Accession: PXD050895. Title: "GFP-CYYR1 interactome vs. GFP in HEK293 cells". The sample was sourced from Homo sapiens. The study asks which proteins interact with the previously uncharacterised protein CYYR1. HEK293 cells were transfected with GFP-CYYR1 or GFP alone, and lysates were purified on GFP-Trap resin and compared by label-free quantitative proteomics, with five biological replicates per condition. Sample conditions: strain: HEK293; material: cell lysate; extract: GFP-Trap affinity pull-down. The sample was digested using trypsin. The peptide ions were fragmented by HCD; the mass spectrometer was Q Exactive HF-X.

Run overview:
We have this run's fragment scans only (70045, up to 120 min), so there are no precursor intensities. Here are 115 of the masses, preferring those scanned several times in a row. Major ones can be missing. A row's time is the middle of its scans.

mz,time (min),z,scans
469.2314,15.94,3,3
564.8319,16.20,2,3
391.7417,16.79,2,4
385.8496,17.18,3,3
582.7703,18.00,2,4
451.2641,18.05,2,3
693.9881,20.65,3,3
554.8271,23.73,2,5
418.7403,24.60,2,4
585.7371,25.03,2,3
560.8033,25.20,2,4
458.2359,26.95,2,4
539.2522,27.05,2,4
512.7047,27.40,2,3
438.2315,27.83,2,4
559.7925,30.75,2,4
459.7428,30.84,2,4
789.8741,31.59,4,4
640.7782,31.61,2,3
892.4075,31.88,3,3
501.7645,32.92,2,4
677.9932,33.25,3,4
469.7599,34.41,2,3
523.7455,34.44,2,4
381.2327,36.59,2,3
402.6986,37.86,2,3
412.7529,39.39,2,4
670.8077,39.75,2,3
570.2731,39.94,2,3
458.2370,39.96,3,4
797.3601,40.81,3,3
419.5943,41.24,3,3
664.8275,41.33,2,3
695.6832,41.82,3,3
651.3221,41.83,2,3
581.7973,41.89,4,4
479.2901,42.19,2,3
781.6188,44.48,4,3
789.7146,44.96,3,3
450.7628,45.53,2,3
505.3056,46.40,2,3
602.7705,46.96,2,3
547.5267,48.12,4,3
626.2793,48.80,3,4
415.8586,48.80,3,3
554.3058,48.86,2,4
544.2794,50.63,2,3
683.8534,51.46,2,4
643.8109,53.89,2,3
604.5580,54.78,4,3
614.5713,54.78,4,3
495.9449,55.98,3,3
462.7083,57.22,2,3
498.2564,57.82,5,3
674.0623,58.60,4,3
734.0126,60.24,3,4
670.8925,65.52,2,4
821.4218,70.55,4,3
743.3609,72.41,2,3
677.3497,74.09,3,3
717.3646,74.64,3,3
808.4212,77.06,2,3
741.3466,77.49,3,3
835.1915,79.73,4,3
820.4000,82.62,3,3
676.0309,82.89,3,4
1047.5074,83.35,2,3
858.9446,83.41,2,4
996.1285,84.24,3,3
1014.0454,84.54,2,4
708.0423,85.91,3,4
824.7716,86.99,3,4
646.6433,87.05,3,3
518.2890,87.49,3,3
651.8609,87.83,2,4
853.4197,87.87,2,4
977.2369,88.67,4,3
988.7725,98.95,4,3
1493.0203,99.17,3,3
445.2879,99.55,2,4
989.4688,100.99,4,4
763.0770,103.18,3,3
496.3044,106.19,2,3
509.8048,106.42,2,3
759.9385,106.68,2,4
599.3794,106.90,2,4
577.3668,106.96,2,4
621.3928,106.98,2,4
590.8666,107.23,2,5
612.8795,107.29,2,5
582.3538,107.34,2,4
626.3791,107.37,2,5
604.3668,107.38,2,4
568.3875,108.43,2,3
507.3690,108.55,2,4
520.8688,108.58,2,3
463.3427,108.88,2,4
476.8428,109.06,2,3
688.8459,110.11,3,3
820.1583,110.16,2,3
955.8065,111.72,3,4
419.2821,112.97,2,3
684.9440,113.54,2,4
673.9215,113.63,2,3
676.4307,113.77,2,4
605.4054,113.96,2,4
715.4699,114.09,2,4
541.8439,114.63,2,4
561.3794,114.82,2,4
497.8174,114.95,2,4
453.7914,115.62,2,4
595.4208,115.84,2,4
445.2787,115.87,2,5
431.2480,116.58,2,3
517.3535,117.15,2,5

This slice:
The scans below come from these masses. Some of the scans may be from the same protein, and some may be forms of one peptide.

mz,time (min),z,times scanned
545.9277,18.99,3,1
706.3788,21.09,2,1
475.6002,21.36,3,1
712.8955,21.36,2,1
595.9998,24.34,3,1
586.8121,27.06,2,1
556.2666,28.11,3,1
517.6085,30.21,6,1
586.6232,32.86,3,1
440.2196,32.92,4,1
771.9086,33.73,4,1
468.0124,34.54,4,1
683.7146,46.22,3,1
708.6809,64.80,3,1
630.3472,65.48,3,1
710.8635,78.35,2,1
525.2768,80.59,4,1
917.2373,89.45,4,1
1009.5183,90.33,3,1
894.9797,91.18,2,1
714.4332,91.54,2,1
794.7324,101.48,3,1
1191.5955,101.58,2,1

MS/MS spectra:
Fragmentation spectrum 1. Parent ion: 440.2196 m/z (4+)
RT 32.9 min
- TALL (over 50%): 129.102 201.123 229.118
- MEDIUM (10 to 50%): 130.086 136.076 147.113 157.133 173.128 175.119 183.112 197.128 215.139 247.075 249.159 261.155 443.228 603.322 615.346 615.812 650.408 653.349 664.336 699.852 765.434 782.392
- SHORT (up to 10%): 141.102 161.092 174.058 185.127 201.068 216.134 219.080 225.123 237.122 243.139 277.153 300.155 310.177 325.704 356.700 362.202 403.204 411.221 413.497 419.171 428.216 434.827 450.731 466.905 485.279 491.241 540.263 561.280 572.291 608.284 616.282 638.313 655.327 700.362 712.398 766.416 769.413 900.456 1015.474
Assignment: MDLAPSKDMGPPKENK
Confidence: very strong
Other contenders: n/a
Source protein: Microtubule-associated protein 4 (MAP4, P27816)
Identified fragments: {"147.113": "y1", "261.155": "y2", "615.346": "y5", "712.398": "y6", "356.700": "y6(2+)", "769.413": "y7", "900.456": "y8", "450.731": "y8(2+)", "1015.474": "y9", "572.291": "y10(2+)", "615.812": "y11(2+)", "664.336": "y12(2+)", "443.228": "y12(3+)", "699.852": "y13(2+)", "466.905": "y13(3+)", "247.075": "b2", "129.102": "y1-H2O", "130.086": "y1-NH3", "655.327": "y12-H2O(2+)", "219.080": "a2", "300.155": "internal-DLA", "428.216": "internal-PSKD"}

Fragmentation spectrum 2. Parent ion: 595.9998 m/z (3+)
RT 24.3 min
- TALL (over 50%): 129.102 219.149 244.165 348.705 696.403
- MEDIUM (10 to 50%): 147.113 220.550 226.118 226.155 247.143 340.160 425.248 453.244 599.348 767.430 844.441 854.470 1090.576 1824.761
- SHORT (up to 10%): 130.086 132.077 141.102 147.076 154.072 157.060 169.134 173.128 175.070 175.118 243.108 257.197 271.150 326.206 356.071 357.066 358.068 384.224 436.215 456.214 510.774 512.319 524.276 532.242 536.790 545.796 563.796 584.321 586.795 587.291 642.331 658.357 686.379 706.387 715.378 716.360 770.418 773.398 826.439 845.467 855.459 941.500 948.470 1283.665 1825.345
Assignment: FVKKPASSSSAPQNIPK
Confidence: very strong
Other contenders: n/a
Source protein: Enhancer of mRNA-decapping protein 3 (EDC3, Q96F86)
Identified fragments: {"147.113": "y1", "244.165": "y2", "599.348": "y5", "696.403": "y6", "348.705": "y6(2+)", "767.430": "y7", "384.224": "y7(2+)", "854.470": "y8", "941.500": "y9", "1283.665": "y13", "642.331": "y13(2+)", "706.387": "y14(2+)", "770.418": "y15(2+)", "247.143": "b2", "1090.576": "b11", "545.796": "b11(2+)", "658.357": "b13(2+)", "715.378": "b14(2+)", "129.102": "y1-H2O", "130.086": "y1-NH3", "226.155": "y2-H2O", "536.790": "b11-H2O(2+)", "219.149": "a2", "147.076": "internal-SS-CO", "157.060": "internal-SS-H2O", "175.070": "internal-SS", "226.118": "internal-PQ", "243.108": "internal-QN", "257.197": "internal-KK", "340.160": "internal-PQN", "453.244": "internal-PQNI"}

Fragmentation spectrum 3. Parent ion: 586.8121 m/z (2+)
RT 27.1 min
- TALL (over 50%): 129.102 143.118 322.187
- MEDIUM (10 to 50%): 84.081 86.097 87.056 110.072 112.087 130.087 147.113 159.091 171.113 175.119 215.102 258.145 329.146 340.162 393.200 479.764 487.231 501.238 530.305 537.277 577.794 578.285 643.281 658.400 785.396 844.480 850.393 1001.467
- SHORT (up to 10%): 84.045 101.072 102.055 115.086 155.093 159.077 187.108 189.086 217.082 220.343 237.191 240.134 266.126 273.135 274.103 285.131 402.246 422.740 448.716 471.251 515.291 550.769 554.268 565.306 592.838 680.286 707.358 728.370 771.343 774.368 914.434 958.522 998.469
Assignment: VDNWKQNLR
Confidence: very strong
Other contenders: n/a
Source protein: Ubiquitin carboxyl-terminal hydrolase 22 (USP22, Q9UPT9)
Identified fragments: {"175.119": "y1", "402.246": "y3", "530.305": "y4", "658.400": "y5", "844.480": "y6", "422.740": "y6(2+)", "958.522": "y7", "479.764": "y7(2+)", "537.277": "y8(2+)", "215.102": "b2", "329.146": "b3", "471.251": "y7-NH3(2+)", "187.108": "a2", "84.045": "imm(Q-NH3)", "84.081": "imm(K-NH3)", "86.097": "imm(L/I)", "87.056": "imm(N)", "101.072": "imm(Q)", "112.087": "imm(R-NH3)", "159.091": "imm(W)"}
Looks chimeric with: AVSEGYKDFR (2+), giving b2 171.113, b3 258.145, y2 322.187, y4 565.306, y5 728.370, y6 785.396, b8 850.393, y7 914.434, y8 1001.467

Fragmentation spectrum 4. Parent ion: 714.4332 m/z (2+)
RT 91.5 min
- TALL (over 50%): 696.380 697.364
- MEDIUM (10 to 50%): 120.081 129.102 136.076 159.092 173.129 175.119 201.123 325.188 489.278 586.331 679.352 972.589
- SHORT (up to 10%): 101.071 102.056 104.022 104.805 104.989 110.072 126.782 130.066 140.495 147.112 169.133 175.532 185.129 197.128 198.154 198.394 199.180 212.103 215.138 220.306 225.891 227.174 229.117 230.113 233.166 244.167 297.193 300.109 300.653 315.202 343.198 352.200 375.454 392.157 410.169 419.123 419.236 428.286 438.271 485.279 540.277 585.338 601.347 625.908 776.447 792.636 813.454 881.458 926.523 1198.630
Assignment: AGTLLPVIQFLQK
Confidence: moderate
Other contenders: n/a
Source protein: Periodic tryptophan protein 2 homolog (PWP2, Q15269), if the peptide is right
Identified fragments: {"147.112": "y1", "438.271": "y7(2+)", "972.589": "y8", "230.113": "b3", "343.198": "b4", "129.102": "y1-H2O", "212.103": "b3-H2O", "325.188": "b4-H2O", "101.071": "a2", "315.202": "a4", "120.081": "imm(F)"}

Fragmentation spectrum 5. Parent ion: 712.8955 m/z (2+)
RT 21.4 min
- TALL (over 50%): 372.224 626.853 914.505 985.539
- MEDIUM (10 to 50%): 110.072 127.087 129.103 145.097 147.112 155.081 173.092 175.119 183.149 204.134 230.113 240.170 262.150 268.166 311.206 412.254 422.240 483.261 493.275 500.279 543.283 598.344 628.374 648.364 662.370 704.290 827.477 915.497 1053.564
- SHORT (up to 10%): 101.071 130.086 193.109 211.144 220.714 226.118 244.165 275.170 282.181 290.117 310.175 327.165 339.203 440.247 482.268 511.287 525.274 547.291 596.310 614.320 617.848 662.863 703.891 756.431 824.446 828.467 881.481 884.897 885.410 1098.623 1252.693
Assignment: TAGPIASAQKQPAGK
Confidence: very strong
Other contenders: n/a
Source protein: Microtubule-associated protein 4 (MAP4, P27816)
Identified fragments: {"147.112": "y1", "204.134": "y2", "275.170": "y3", "372.224": "y4", "500.279": "y5", "628.374": "y6", "756.431": "y7", "827.477": "y8", "914.505": "y9", "985.539": "y10", "493.275": "y10(2+)", "1098.623": "y11", "598.344": "y12(2+)", "1252.693": "y13", "626.853": "y13(2+)", "662.370": "y14(2+)", "173.092": "b2", "230.113": "b3", "327.165": "b4", "440.247": "b5", "511.287": "b6", "1053.564": "b11", "129.103": "y1-H2O", "130.086": "y1-NH3", "483.261": "y5-NH3", "617.848": "y13-H2O(2+)", "155.081": "b2-H2O", "422.240": "b5-H2O", "145.097": "a2", "412.254": "a5", "703.891": "p-H2O(2+)", "183.149": "internal-PI-CO", "211.144": "internal-PI", "226.118": "internal-QP", "268.166": "internal-GPI", "282.181": "internal-PIA", "339.203": "internal-AGPI", "482.268": "internal-QKQP", "101.071": "imm(Q)"}

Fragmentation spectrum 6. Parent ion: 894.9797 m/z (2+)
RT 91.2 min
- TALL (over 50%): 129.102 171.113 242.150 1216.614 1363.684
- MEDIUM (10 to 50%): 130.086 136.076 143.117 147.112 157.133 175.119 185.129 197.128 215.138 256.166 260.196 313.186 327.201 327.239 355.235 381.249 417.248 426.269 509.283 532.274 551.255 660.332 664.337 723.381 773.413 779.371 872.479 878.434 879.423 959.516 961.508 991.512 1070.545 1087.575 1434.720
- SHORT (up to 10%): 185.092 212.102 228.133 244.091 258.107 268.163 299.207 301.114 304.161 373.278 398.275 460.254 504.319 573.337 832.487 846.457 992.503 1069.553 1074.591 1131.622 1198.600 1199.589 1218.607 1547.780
Assignment: VAALAFEQSVLQDLER
Confidence: very strong
Other contenders: n/a
Source protein: Ras-related protein Rab-36 (RAB36, O95755)
Identified fragments: {"175.119": "y1", "304.161": "y2", "417.248": "y3", "532.274": "y4", "660.332": "y5", "773.413": "y6", "872.479": "y7", "959.516": "y8", "1087.575": "y9", "1216.614": "y10", "1363.684": "y11", "1434.720": "y12", "171.113": "b2", "242.150": "b3", "355.235": "b4", "426.269": "b5", "573.337": "b6", "1069.553": "y9-H2O", "1070.545": "y9-NH3", "1198.600": "y10-H2O", "1199.589": "y10-NH3", "143.117": "a2", "327.239": "a4", "398.275": "a5", "157.133": "internal-AL-CO", "185.129": "internal-AL", "244.091": "internal-QD", "256.166": "internal-AAL", "258.107": "internal-EQ", "327.201": "internal-AALA"}
Looks chimeric with: LGEHNIDVLEGNEQFINAAKIITHPNFNGNTLDNDIMLIK (5+), giving y1 147.112, y2 260.196, y3 373.278, y4 504.319, b5 551.255, b6 664.337, b7 779.371, b8 878.434, y9 1074.591

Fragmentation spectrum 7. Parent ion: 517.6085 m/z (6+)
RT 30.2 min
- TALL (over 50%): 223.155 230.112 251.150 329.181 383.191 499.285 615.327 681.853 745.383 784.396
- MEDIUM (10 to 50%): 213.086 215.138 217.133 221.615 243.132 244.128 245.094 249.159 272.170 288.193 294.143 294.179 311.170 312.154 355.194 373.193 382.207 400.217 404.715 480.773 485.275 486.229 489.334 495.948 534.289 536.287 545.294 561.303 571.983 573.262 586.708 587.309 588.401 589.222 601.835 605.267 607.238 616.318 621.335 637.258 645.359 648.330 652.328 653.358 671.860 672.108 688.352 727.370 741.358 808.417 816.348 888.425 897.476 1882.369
Assignment: ATPM[+15.9949]PSRPSTTPFIDKKPTSAKPSSTTPR
Confidence: strong
Other contenders: n/a
Source protein: Microtubule-associated protein 4 (MAP4, P27816)
Identified fragments: {"272.170": "y2", "561.303": "y5", "648.330": "y6", "745.383": "y7", "373.193": "y7(2+)", "615.327": "y12(2+)", "495.948": "y14(3+)", "534.289": "y15(3+)", "571.983": "y16(3+)", "653.358": "y18(3+)", "727.370": "y7-H2O"}

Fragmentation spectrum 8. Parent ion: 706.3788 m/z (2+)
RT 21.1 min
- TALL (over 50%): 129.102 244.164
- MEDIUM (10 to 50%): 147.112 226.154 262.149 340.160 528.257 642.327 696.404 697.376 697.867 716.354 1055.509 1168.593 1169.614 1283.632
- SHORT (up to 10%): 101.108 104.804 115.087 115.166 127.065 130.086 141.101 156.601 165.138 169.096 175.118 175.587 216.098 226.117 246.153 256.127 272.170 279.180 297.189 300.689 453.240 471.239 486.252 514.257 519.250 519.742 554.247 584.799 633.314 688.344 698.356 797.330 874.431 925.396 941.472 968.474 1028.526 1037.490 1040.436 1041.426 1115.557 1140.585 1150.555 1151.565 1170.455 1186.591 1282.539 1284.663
Compared with scan 2, this peptide measures about 374.23 Da lighter. Recurring here: scan 2's y1, y2, y6 and y13(2+). Moved by the same mass, divided by the ion's charge: that scan's b11 to 716.354 (b8 here), b13(2+) to 471.239 (b10(2+) here), b14(2+) to 528.257 (b11(2+) here).
Assignment: KPASSSSAPQNIPK
Confidence: very strong
Other contenders: n/a
Source protein: Enhancer of mRNA-decapping protein 3 (EDC3, Q96F86)
Identified fragments: {"147.112": "y1", "244.164": "y2", "696.404": "y6", "1028.526": "y10", "1115.557": "y11", "1186.591": "y12", "642.327": "y13(2+)", "226.154": "b2", "297.189": "b3", "716.354": "b8", "941.472": "b10", "471.239": "b10(2+)", "1055.509": "b11", "528.257": "b11(2+)", "1168.593": "b12", "584.799": "b12(2+)", "129.102": "y1-H2O", "130.086": "y1-NH3", "279.180": "b3-H2O", "453.240": "b5-H2O", "698.356": "b8-H2O", "1037.490": "b11-H2O", "519.250": "b11-H2O(2+)", "519.742": "b11-NH3(2+)", "1151.565": "b12-NH3", "101.108": "a1", "697.376": "p-H2O(2+)", "697.867": "p-NH3(2+)", "141.101": "internal-PA-CO", "169.096": "internal-PA", "226.117": "internal-PQ", "256.127": "internal-PAS", "340.160": "internal-PQN"}

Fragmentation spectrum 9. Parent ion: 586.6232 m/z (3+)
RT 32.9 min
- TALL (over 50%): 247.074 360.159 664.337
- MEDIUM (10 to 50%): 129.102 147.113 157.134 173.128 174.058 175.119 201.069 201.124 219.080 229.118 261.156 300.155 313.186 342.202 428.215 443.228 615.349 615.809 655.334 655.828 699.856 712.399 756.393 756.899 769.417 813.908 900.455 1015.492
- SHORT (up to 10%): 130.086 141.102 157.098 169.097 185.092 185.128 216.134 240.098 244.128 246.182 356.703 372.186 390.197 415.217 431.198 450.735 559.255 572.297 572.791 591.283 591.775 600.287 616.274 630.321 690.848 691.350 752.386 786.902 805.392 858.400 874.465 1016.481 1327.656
The same neutral mass as scan 1, in a different charge state and at about the same time. Shared peaks include scan 1's y7, y8, y8(2+), y9, y10(2+), y11(2+), y12(2+) and y13(2+).
Assignment: MDLAPSKDMGPPKENK
Confidence: very strong
Other contenders: n/a
Source protein: Microtubule-associated protein 4 (MAP4, P27816)
Identified fragments: {"147.113": "y1", "261.156": "y2", "390.197": "y3", "615.349": "y5", "712.399": "y6", "356.703": "y6(2+)", "769.417": "y7", "900.455": "y8", "450.735": "y8(2+)", "1015.492": "y9", "572.297": "y10(2+)", "615.809": "y11(2+)", "1327.656": "y12", "664.337": "y12(2+)", "699.856": "y13(2+)", "756.393": "y14(2+)", "813.908": "y15(2+)", "247.074": "b2", "360.159": "b3", "431.198": "b4", "372.186": "b7(2+)", "858.400": "b8", "129.102": "y1-H2O", "130.086": "y1-NH3", "244.128": "y2-NH3", "752.386": "y7-NH3", "655.334": "y12-H2O(2+)", "655.828": "y12-NH3(2+)", "690.848": "y13-H2O(2+)", "691.350": "y13-NH3(2+)", "805.392": "y15-NH3(2+)", "219.080": "a2", "141.102": "internal-AP-CO", "157.098": "internal-PS-CO", "157.134": "internal-LA-CO", "169.097": "internal-AP", "185.092": "internal-PS", "185.128": "internal-LA", "201.124": "internal-DL-CO", "216.134": "internal-SK", "229.118": "internal-DL", "300.155": "internal-DLA", "313.186": "internal-PSK", "428.215": "internal-PSKD", "559.255": "internal-PSKDM", "616.274": "internal-PSKDMG", "756.899": "y14(2+) 13C"}

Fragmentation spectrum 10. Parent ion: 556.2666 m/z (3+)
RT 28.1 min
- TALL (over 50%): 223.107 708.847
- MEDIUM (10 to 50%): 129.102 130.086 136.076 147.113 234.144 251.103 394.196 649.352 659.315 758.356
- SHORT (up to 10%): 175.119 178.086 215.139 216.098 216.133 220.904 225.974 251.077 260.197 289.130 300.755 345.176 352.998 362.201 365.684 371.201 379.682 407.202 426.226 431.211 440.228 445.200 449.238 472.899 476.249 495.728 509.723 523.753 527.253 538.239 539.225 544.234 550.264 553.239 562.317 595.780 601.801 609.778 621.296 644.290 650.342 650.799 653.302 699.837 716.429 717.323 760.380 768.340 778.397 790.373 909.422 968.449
Assignment: SYVDRHMESLSQSK
Confidence: very strong
Other contenders: n/a
Source protein: Enhancer of mRNA-decapping protein 3 (EDC3, Q96F86)
Identified fragments: {"147.113": "y1", "234.144": "y2", "362.201": "y3", "449.238": "y4", "562.317": "y5", "649.352": "y6", "778.397": "y7", "909.422": "y8", "523.753": "y9(2+)", "601.801": "y10(2+)", "659.315": "y11(2+)", "708.847": "y12(2+)", "472.899": "y12(3+)", "790.373": "y13(2+)", "527.253": "y13(3+)", "251.103": "b2", "621.296": "b5", "758.356": "b6", "379.682": "b6(2+)", "445.200": "b7(2+)", "509.723": "b8(2+)", "553.239": "b9(2+)", "609.778": "b10(2+)", "653.302": "b11(2+)", "717.323": "b12(2+)", "129.102": "y1-H2O", "130.086": "y1-NH3", "216.133": "y2-H2O", "345.176": "y3-NH3", "760.380": "y7-H2O", "650.799": "y11-NH3(2+)", "699.837": "y12-H2O(2+)", "544.234": "b9-H2O(2+)", "644.290": "b11-H2O(2+)", "223.107": "a2", "550.264": "p-H2O(3+)", "216.098": "internal-SQ", "371.201": "internal-VDR", "136.076": "imm(Y)"}

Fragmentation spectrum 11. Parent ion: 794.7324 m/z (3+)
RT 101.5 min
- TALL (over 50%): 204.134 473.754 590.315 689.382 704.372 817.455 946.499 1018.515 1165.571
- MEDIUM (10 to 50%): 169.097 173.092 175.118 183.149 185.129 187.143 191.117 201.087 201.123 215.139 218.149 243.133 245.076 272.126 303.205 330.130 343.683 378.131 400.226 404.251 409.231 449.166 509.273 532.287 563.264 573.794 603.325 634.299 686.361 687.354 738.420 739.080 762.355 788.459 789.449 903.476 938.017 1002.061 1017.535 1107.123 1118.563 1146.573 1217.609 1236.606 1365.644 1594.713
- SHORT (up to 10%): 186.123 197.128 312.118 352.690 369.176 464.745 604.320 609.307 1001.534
Assignment: RDFIATLEAEAFDDVVGETVGK
Confidence: very strong
Other contenders: n/a
Source protein: Microtubule-associated protein 4 (MAP4, P27816)
Identified fragments: {"204.134": "y2", "303.205": "y3", "404.251": "y4", "590.315": "y6", "689.382": "y7", "788.459": "y8", "903.476": "y9", "1018.515": "y10", "1165.571": "y11", "1236.606": "y12", "1365.644": "y13", "532.287": "b4", "603.325": "b5", "704.372": "b6", "352.690": "b6(2+)", "817.455": "b7", "409.231": "b7(2+)", "946.499": "b8", "473.754": "b8(2+)", "1017.535": "b9", "509.273": "b9(2+)", "1146.573": "b10", "573.794": "b10(2+)", "1217.609": "b11", "609.307": "b11(2+)", "186.123": "y2-H2O", "686.361": "b6-H2O", "687.354": "b6-NH3", "343.683": "b6-H2O(2+)", "400.226": "b7-H2O(2+)", "464.745": "b8-H2O(2+)", "173.092": "internal-AT", "185.129": "internal-IA", "187.143": "internal-TL-CO", "197.128": "internal-TL-H2O", "201.087": "internal-EA", "201.123": "internal-TV", "215.139": "internal-TL", "243.133": "internal-LE", "272.126": "internal-AEA", "312.118": "internal-EAE-H2O", "330.130": "internal-EAE", "378.131": "internal-FDD", "449.166": "internal-AFDD"}

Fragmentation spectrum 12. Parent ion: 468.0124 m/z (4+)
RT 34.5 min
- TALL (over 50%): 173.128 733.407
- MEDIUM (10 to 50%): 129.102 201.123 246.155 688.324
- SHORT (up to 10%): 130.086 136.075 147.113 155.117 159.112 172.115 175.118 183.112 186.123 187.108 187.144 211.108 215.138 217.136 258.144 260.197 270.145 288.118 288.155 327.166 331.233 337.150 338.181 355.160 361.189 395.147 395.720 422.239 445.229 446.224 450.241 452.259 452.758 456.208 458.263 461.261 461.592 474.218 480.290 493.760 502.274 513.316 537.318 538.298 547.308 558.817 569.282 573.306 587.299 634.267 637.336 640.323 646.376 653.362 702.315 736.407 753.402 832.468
Assignment: NVHQRPTVALLCGPHVK
Confidence: strong
Other contenders: n/a
Source protein: Enhancer of mRNA-decapping protein 3 (EDC3, Q96F86)
Identified fragments: {"147.113": "y1", "480.290": "y4", "537.318": "y5", "640.323": "y6", "753.402": "y7", "502.274": "b9(2+)", "558.817": "b10(2+)", "129.102": "y1-H2O", "130.086": "y1-NH3", "493.760": "b9-NH3(2+)", "186.123": "a2"}

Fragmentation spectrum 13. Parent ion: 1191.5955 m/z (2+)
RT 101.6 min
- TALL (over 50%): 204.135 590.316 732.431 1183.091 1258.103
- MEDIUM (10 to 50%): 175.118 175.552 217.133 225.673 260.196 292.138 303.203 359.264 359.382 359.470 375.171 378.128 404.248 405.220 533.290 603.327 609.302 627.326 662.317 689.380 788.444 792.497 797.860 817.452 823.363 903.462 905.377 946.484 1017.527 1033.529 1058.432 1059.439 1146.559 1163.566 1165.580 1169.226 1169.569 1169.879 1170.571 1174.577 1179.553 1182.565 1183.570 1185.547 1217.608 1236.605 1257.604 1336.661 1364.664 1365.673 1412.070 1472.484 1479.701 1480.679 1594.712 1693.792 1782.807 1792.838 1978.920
Same neutral mass as scan 11, at another charge and at about the same time. Shared peaks include that scan's y4, y6, y7, y8, y9, y11, y12 and y13.
Assignment: RDFIATLEAEAFDDVVGETVGK
Confidence: very strong
Other contenders: n/a
Source protein: Microtubule-associated protein 4 (MAP4, P27816)
Identified fragments: {"204.135": "y2", "303.203": "y3", "404.248": "y4", "533.290": "y5", "590.316": "y6", "689.380": "y7", "788.444": "y8", "903.462": "y9", "1165.580": "y11", "1236.605": "y12", "1365.673": "y13", "603.327": "b5", "817.452": "b7", "946.484": "b8", "1017.527": "b9", "1146.559": "b10", "1217.608": "b11", "609.302": "b11(2+)", "1364.664": "b12", "1479.701": "b13", "1594.712": "b14", "797.860": "b14(2+)", "1693.792": "b15", "1792.838": "b16", "1978.920": "b18", "1182.565": "p-H2O(2+)", "1183.091": "p-NH3(2+)", "378.128": "internal-FDD"}

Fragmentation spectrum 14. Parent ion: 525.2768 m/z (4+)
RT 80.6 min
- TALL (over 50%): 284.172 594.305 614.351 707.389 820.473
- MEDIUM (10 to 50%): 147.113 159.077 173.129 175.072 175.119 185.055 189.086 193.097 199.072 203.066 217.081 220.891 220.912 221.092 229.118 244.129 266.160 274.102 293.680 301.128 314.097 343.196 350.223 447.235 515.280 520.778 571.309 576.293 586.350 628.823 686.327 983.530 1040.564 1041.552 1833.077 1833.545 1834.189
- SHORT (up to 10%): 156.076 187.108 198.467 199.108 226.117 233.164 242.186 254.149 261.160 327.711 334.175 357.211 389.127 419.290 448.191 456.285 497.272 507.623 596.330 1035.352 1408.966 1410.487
Assignment: ASIKDVLDSEGYLLFYHK
Confidence: very strong
Other contenders: n/a
Source protein: Ubiquitin carboxyl-terminal hydrolase 22 (USP22, Q9UPT9) (or a close relative)
Identified fragments: {"147.113": "y1", "284.172": "y2", "447.235": "y3", "594.305": "y4", "707.389": "y5", "820.473": "y6", "983.530": "y7", "1040.564": "y8", "520.778": "y8(2+)", "628.823": "y10(2+)", "686.327": "y11(2+)", "159.077": "b2", "515.280": "b5", "614.351": "b6", "266.160": "y2-H2O", "576.293": "y9-H2O(2+)", "254.149": "b3-H2O", "497.272": "b5-H2O", "175.072": "internal-DS-CO", "185.055": "internal-DS-H2O", "189.086": "internal-SE-CO", "193.097": "internal-GY-CO", "199.072": "internal-SE-H2O", "203.066": "internal-DS", "217.081": "internal-SE", "221.092": "internal-GY", "229.118": "internal-LD", "233.164": "internal-LF-CO", "242.186": "internal-IK", "244.129": "internal-KD", "261.160": "internal-LF", "274.102": "internal-SEG", "301.128": "internal-YH", "334.175": "internal-GYL", "343.196": "internal-KDV", "357.211": "internal-IKD", "456.285": "internal-IKDV"}

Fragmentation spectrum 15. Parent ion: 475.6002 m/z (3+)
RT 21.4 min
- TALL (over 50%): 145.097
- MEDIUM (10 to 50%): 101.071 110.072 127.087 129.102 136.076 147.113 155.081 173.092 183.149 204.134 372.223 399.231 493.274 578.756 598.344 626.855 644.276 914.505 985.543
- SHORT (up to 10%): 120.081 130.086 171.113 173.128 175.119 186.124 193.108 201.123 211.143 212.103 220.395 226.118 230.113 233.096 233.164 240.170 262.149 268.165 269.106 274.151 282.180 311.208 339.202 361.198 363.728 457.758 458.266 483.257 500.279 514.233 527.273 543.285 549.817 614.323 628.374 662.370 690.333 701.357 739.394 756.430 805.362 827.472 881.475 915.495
The same neutral mass as scan 5, at another charge and at about the same time. The peaks in common include scan 5's y7, y8, y9, y10, y10(2+), y12(2+), y13(2+) and y14(2+).
Assignment: TAGPIASAQKQPAGK
Confidence: very strong
Other contenders: n/a
Source protein: Microtubule-associated protein 4 (MAP4, P27816)
Identified fragments: {"147.113": "y1", "204.134": "y2", "372.223": "y4", "500.279": "y5", "628.374": "y6", "756.430": "y7", "827.472": "y8", "914.505": "y9", "457.758": "y9(2+)", "985.543": "y10", "493.274": "y10(2+)", "549.817": "y11(2+)", "598.344": "y12(2+)", "399.231": "y12(3+)", "626.855": "y13(2+)", "662.370": "y14(2+)", "173.092": "b2", "230.113": "b3", "129.102": "y1-H2O", "130.086": "y1-NH3", "186.124": "y2-H2O", "483.257": "y5-NH3", "155.081": "b2-H2O", "212.103": "b3-H2O", "145.097": "a2", "183.149": "internal-PI-CO", "211.143": "internal-PI", "226.118": "internal-QP", "268.165": "internal-GPI", "282.180": "internal-PIA", "339.202": "internal-AGPI", "101.071": "imm(Q)"}

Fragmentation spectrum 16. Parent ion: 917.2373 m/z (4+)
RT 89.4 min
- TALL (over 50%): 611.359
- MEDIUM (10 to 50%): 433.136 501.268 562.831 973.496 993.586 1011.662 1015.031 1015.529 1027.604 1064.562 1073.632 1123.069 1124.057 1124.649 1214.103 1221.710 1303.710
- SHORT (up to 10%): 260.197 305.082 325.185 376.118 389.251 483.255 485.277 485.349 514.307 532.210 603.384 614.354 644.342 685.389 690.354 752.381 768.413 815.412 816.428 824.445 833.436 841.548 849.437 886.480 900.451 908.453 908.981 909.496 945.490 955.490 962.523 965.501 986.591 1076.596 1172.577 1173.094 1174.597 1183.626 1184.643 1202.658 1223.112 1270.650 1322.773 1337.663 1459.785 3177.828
Assignment: EVGLLKDMSPLSETEMALGKDVTPPPETEVVLIK
Confidence: strong
Other contenders: n/a
Source protein: Microtubule-associated protein 4 (MAP4, P27816)
Identified fragments: {"260.197": "y2", "1027.604": "y9", "514.307": "y9(2+)", "1124.649": "y10", "562.831": "y10(2+)", "1221.710": "y11", "611.359": "y11(2+)", "1322.773": "y12", "886.480": "b8", "973.496": "b9", "1183.626": "b11", "1270.650": "b12", "815.412": "b15(2+)", "1123.069": "b21(2+)", "1172.577": "b22(2+)", "1223.112": "b23(2+)", "955.490": "b9-H2O", "1214.103": "b23-H2O(2+)"}

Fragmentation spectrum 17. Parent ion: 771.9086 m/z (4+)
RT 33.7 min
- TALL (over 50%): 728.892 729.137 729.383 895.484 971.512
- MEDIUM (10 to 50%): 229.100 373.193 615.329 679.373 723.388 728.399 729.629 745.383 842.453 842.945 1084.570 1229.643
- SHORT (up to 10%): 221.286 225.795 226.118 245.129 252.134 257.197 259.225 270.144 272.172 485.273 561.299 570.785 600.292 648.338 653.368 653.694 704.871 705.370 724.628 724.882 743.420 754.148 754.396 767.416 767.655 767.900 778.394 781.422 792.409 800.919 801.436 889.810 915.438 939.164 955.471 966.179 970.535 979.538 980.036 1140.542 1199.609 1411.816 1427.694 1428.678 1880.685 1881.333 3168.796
Compared with scan 7, this peptide measures about 16.00 Da lighter. Recurring here: that scan's y2, y5, y6, y7, y7(2+), y12(2+) and y18(3+).
Assignment: ATPMPSRPSTTPFIDKKPTSAKPSSTTPR
Confidence: strong
Other contenders: n/a
Source protein: Microtubule-associated protein 4 (MAP4, P27816)
Identified fragments: {"272.172": "y2", "561.299": "y5", "648.338": "y6", "745.383": "y7", "373.193": "y7(2+)", "1229.643": "y12", "615.329": "y12(2+)", "679.373": "y13(2+)", "743.420": "y14(2+)", "979.538": "y18(2+)", "653.368": "y18(3+)", "895.484": "y25(3+)", "939.164": "y26(3+)", "971.512": "y27(3+)", "728.892": "y27(4+)", "754.148": "y28(4+)", "270.144": "b3", "970.535": "y18-H2O(2+)", "252.134": "b3-H2O", "767.416": "p-H2O(4+)", "767.655": "p-NH3(4+)", "485.273": "internal-PTSAK", "729.137": "y27(4+) 13C", "729.383": "y27(4+) 13C2", "729.629": "y27(4+) 13C3", "754.396": "y28(4+) 13C", "767.900": "p-NH3(4+) 13C", "980.036": "y18(2+) 13C"}

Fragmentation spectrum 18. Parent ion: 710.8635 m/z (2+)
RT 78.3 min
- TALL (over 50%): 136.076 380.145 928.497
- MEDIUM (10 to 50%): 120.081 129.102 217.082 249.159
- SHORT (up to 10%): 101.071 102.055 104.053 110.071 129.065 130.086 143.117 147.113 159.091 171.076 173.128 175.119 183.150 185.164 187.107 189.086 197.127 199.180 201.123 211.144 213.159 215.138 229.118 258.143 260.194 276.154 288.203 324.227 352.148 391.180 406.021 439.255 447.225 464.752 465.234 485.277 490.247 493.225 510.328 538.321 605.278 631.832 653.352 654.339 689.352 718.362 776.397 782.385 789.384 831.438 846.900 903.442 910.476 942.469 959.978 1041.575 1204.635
Assignment: TDYIPLLDVDEK
Confidence: very strong
Other contenders: n/a
Source protein: Microtubule-associated protein 4 (MAP4, P27816)
Identified fragments: {"147.113": "y1", "276.154": "y2", "391.180": "y3", "490.247": "y4", "605.278": "y5", "718.362": "y6", "831.438": "y7", "928.497": "y8", "464.752": "y8(2+)", "1041.575": "y9", "1204.635": "y10", "217.082": "b2", "380.145": "b3", "493.225": "b4", "129.102": "y1-H2O", "130.086": "y1-NH3", "258.143": "y2-H2O", "910.476": "y8-H2O", "189.086": "a2", "352.148": "a3", "465.234": "a4", "183.150": "internal-IP-CO", "201.123": "internal-LD-CO", "211.144": "internal-IP", "229.118": "internal-LD", "324.227": "internal-IPL", "439.255": "internal-PLLD", "538.321": "internal-PLLDV", "653.352": "internal-PLLDVD", "102.055": "imm(E)", "136.076": "imm(Y)"}

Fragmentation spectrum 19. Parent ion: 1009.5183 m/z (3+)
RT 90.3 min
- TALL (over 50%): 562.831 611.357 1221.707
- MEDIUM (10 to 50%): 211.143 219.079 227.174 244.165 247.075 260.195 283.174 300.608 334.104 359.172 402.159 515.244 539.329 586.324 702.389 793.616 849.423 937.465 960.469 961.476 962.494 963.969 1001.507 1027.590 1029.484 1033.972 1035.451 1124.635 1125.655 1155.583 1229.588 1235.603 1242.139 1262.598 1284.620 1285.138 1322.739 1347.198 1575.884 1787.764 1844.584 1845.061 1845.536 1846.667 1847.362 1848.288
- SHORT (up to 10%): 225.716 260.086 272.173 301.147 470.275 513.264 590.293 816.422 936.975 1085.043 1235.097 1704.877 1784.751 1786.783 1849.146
Compared with scan 16, the neutral mass is about 639.39 Da lighter. The peaks in common include scan 16's y2, y9, y10, y10(2+), y11 and y11(2+). Moved by the same mass: that scan's b9 to 334.104 (b3 here).
Assignment: DMSPLSETEMALGKDVTPPPETEVVLIK
Confidence: strong
Other contenders: n/a
Source protein: Microtubule-associated protein 4 (MAP4, P27816)
Identified fragments: {"260.195": "y2", "1027.590": "y9", "1124.635": "y10", "562.831": "y10(2+)", "1221.707": "y11", "611.357": "y11(2+)", "1322.739": "y12", "1242.139": "y23(2+)", "1347.198": "y25(2+)", "247.075": "b2", "334.104": "b3", "219.079": "a2", "301.147": "internal-GKD"}

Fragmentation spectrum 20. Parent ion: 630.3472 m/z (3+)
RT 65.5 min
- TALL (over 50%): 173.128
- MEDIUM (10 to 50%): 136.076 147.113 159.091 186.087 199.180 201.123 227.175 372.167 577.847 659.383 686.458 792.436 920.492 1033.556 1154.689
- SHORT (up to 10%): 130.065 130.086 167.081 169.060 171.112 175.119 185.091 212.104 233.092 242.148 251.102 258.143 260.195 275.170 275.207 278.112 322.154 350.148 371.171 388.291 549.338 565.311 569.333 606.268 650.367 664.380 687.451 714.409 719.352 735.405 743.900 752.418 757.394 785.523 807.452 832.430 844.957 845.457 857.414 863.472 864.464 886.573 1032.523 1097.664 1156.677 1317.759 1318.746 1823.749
Assignment: SIGQWYGPNTVAQVLKK
Confidence: very strong
Other contenders: n/a
Source protein: Cysteine protease ATG4B (ATG4B, Q9Y4P1)
Identified fragments: {"147.113": "y1", "275.207": "y2", "388.291": "y3", "686.458": "y6", "785.523": "y7", "886.573": "y8", "1097.664": "y10", "549.338": "y10(2+)", "1154.689": "y11", "577.847": "y11(2+)", "1317.759": "y12", "659.383": "y12(2+)", "752.418": "y13(2+)", "844.957": "y15(2+)", "201.123": "b2", "258.143": "b3", "130.086": "y1-NH3", "569.333": "y11-NH3(2+)", "650.367": "y12-H2O(2+)", "743.900": "y13-NH3(2+)", "807.452": "y14-H2O(2+)", "173.128": "a2", "171.112": "internal-IG", "186.087": "internal-GQ", "212.104": "internal-PN", "322.154": "internal-WY-CO", "350.148": "internal-WY", "372.167": "internal-GQW", "136.076": "imm(Y)", "159.091": "imm(W)", "845.457": "y15(2+) 13C"}
Looks chimeric with: LLLGAGAVAYGVR (2+), giving y1 175.119, b2 227.175, y5 565.311, y6 664.380, y8 792.436, y9 863.472, y10 920.492

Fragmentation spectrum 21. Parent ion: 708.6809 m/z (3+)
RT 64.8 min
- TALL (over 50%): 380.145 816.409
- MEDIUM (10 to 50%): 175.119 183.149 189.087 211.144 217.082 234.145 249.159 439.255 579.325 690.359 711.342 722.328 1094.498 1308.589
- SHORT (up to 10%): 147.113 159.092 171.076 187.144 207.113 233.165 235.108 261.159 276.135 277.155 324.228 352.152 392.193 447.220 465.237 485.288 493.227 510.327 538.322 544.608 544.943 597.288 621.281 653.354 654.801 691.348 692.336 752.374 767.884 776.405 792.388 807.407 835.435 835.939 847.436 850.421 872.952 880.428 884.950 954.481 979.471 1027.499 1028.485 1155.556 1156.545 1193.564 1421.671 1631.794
Compared with scan 18, this peptide measures about 703.31 Da heavier. Shared peaks include scan 18's b2, b3, b4 and y1. Shifted by that mass: that scan's y2 to 979.471 (y9 here), y3 to 1094.498 (y10 here), y4 to 1193.564 (y11 here), y5 to 1308.589 (y12 here), y6 to 1421.671 (y13 here).
Assignment: TDYIPLLDVDEKTGNSESK
Confidence: very strong
Other contenders: n/a
Source protein: Microtubule-associated protein 4 (MAP4, P27816)
Identified fragments: {"147.113": "y1", "234.145": "y2", "621.281": "y6", "722.328": "y7", "850.421": "y8", "979.471": "y9", "1094.498": "y10", "1193.564": "y11", "597.288": "y11(2+)", "1308.589": "y12", "654.801": "y12(2+)", "1421.671": "y13", "711.342": "y13(2+)", "767.884": "y14(2+)", "1631.794": "y15", "816.409": "y15(2+)", "872.952": "y16(2+)", "954.481": "y17(2+)", "217.082": "b2", "380.145": "b3", "493.227": "b4", "752.374": "b13(2+)", "807.407": "y15-H2O(2+)", "189.087": "a2", "352.152": "a3", "465.237": "a4", "183.149": "internal-IP-CO", "211.144": "internal-IP", "249.159": "internal-YI-CO", "277.155": "internal-YI", "324.228": "internal-IPL", "439.255": "internal-PLLD", "538.322": "internal-PLLDV", "653.354": "internal-PLLDVD"}

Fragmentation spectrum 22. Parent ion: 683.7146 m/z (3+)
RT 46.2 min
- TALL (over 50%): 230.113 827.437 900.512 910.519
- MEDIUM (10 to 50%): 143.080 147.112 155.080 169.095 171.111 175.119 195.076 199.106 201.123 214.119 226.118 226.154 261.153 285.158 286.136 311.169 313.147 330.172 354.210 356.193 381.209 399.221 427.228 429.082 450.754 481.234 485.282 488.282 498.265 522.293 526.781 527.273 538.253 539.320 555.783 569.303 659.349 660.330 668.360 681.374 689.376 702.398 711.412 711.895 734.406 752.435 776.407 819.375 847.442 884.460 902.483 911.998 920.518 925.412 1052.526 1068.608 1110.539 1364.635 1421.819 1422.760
Assignment: TQPTSLPKQPAPTTIGGLNK
Confidence: strong
Other contenders: n/a
Source protein: Microtubule-associated protein 4 (MAP4, P27816)
Identified fragments: {"147.112": "y1", "261.153": "y2", "488.282": "y5", "900.512": "y9", "450.754": "y9(2+)", "1068.608": "y11", "1421.819": "y14", "711.412": "y14(2+)", "910.519": "y18(2+)", "230.113": "b2", "702.398": "y14-H2O(2+)", "285.158": "internal-GLN", "399.221": "internal-PTSL"}

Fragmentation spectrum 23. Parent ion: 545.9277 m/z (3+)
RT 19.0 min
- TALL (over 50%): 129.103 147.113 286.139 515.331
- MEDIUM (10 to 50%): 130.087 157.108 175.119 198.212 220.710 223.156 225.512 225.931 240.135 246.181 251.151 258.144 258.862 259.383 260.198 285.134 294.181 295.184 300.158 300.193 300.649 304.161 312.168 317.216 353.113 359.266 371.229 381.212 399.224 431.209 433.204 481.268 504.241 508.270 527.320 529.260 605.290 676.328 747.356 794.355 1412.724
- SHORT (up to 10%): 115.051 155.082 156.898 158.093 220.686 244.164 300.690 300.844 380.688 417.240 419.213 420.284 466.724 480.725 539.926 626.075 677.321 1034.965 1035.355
Assignment: KQKEMDEAATAEER
Confidence: very strong
Other contenders: n/a
Source protein: Eukaryotic translation initiation factor 4 gamma 1 (EIF4G1, Q04637)
Identified fragments: {"175.119": "y1", "304.161": "y2", "433.204": "y3", "504.241": "y4", "605.290": "y5", "676.328": "y6", "747.356": "y7", "380.688": "b6(2+)", "480.725": "b8(2+)", "157.108": "y1-H2O", "158.093": "y1-NH3", "240.135": "b2-NH3", "539.926": "p-H2O(3+)"}

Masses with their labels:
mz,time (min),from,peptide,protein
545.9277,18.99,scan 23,KQKEMDEAATAEER,EIF4G1
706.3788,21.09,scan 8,KPASSSSAPQNIPK,EDC3
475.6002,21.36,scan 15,TAGPIASAQKQPAGK,MAP4
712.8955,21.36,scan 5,TAGPIASAQKQPAGK,MAP4
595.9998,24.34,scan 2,FVKKPASSSSAPQNIPK,EDC3
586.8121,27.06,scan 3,VDNWKQNLR,USP22
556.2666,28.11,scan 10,SYVDRHMESLSQSK,EDC3
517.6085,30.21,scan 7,ATPM[+15.9949]PSRPSTTPFIDKKPTSAKPSSTTPR,MAP4
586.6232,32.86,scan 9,MDLAPSKDMGPPKENK,MAP4
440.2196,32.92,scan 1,MDLAPSKDMGPPKENK,MAP4
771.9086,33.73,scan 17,ATPMPSRPSTTPFIDKKPTSAKPSSTTPR,MAP4
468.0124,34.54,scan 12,NVHQRPTVALLCGPHVK,EDC3
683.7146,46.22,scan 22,TQPTSLPKQPAPTTIGGLNK,MAP4
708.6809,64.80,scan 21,TDYIPLLDVDEKTGNSESK,MAP4
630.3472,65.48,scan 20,SIGQWYGPNTVAQVLKK,ATG4B
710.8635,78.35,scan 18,TDYIPLLDVDEK,MAP4
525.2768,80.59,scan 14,ASIKDVLDSEGYLLFYHK,USP22 (or a close relative)
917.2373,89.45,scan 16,EVGLLKDMSPLSETEMALGKDVTPPPETEVVLIK,MAP4
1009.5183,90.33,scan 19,DMSPLSETEMALGKDVTPPPETEVVLIK,MAP4
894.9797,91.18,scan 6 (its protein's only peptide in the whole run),VAALAFEQSVLQDLER,RAB36 (rests on one peptide)
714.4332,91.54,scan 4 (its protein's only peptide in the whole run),AGTLLPVIQFLQK (uncertain),"PWP2, if the peptide is right (rests on one peptide)"
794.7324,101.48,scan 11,RDFIATLEAEAFDDVVGETVGK,MAP4
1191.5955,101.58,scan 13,RDFIATLEAEAFDDVVGETVGK,MAP4

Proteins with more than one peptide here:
- Scans 1, 5, 7, 9, 11, 13, 15, 16, 17, 18, 19, 21 and 22: 9 peptides of Microtubule-associated protein 4 (MAP4, P27816). These scans cover residues 23-63, 362-377, 499-532, 719-738, 891-919 and 977-991 of its 1152 residues.
- Scans 2, 8, 10 and 12: 4 peptides of Enhancer of mRNA-decapping protein 3 (EDC3, Q96F86). These scans cover residues 103-119, 140-153 and 330-346 of its 508 residues.
- Scans 3 and 14: 2 peptides of Ubiquitin carboxyl-terminal hydrolase 22 (USP22, Q9UPT9). These scans cover residues 31-39 and 502-519 of its 525 residues. 1 of the peptides could also come from a close relative.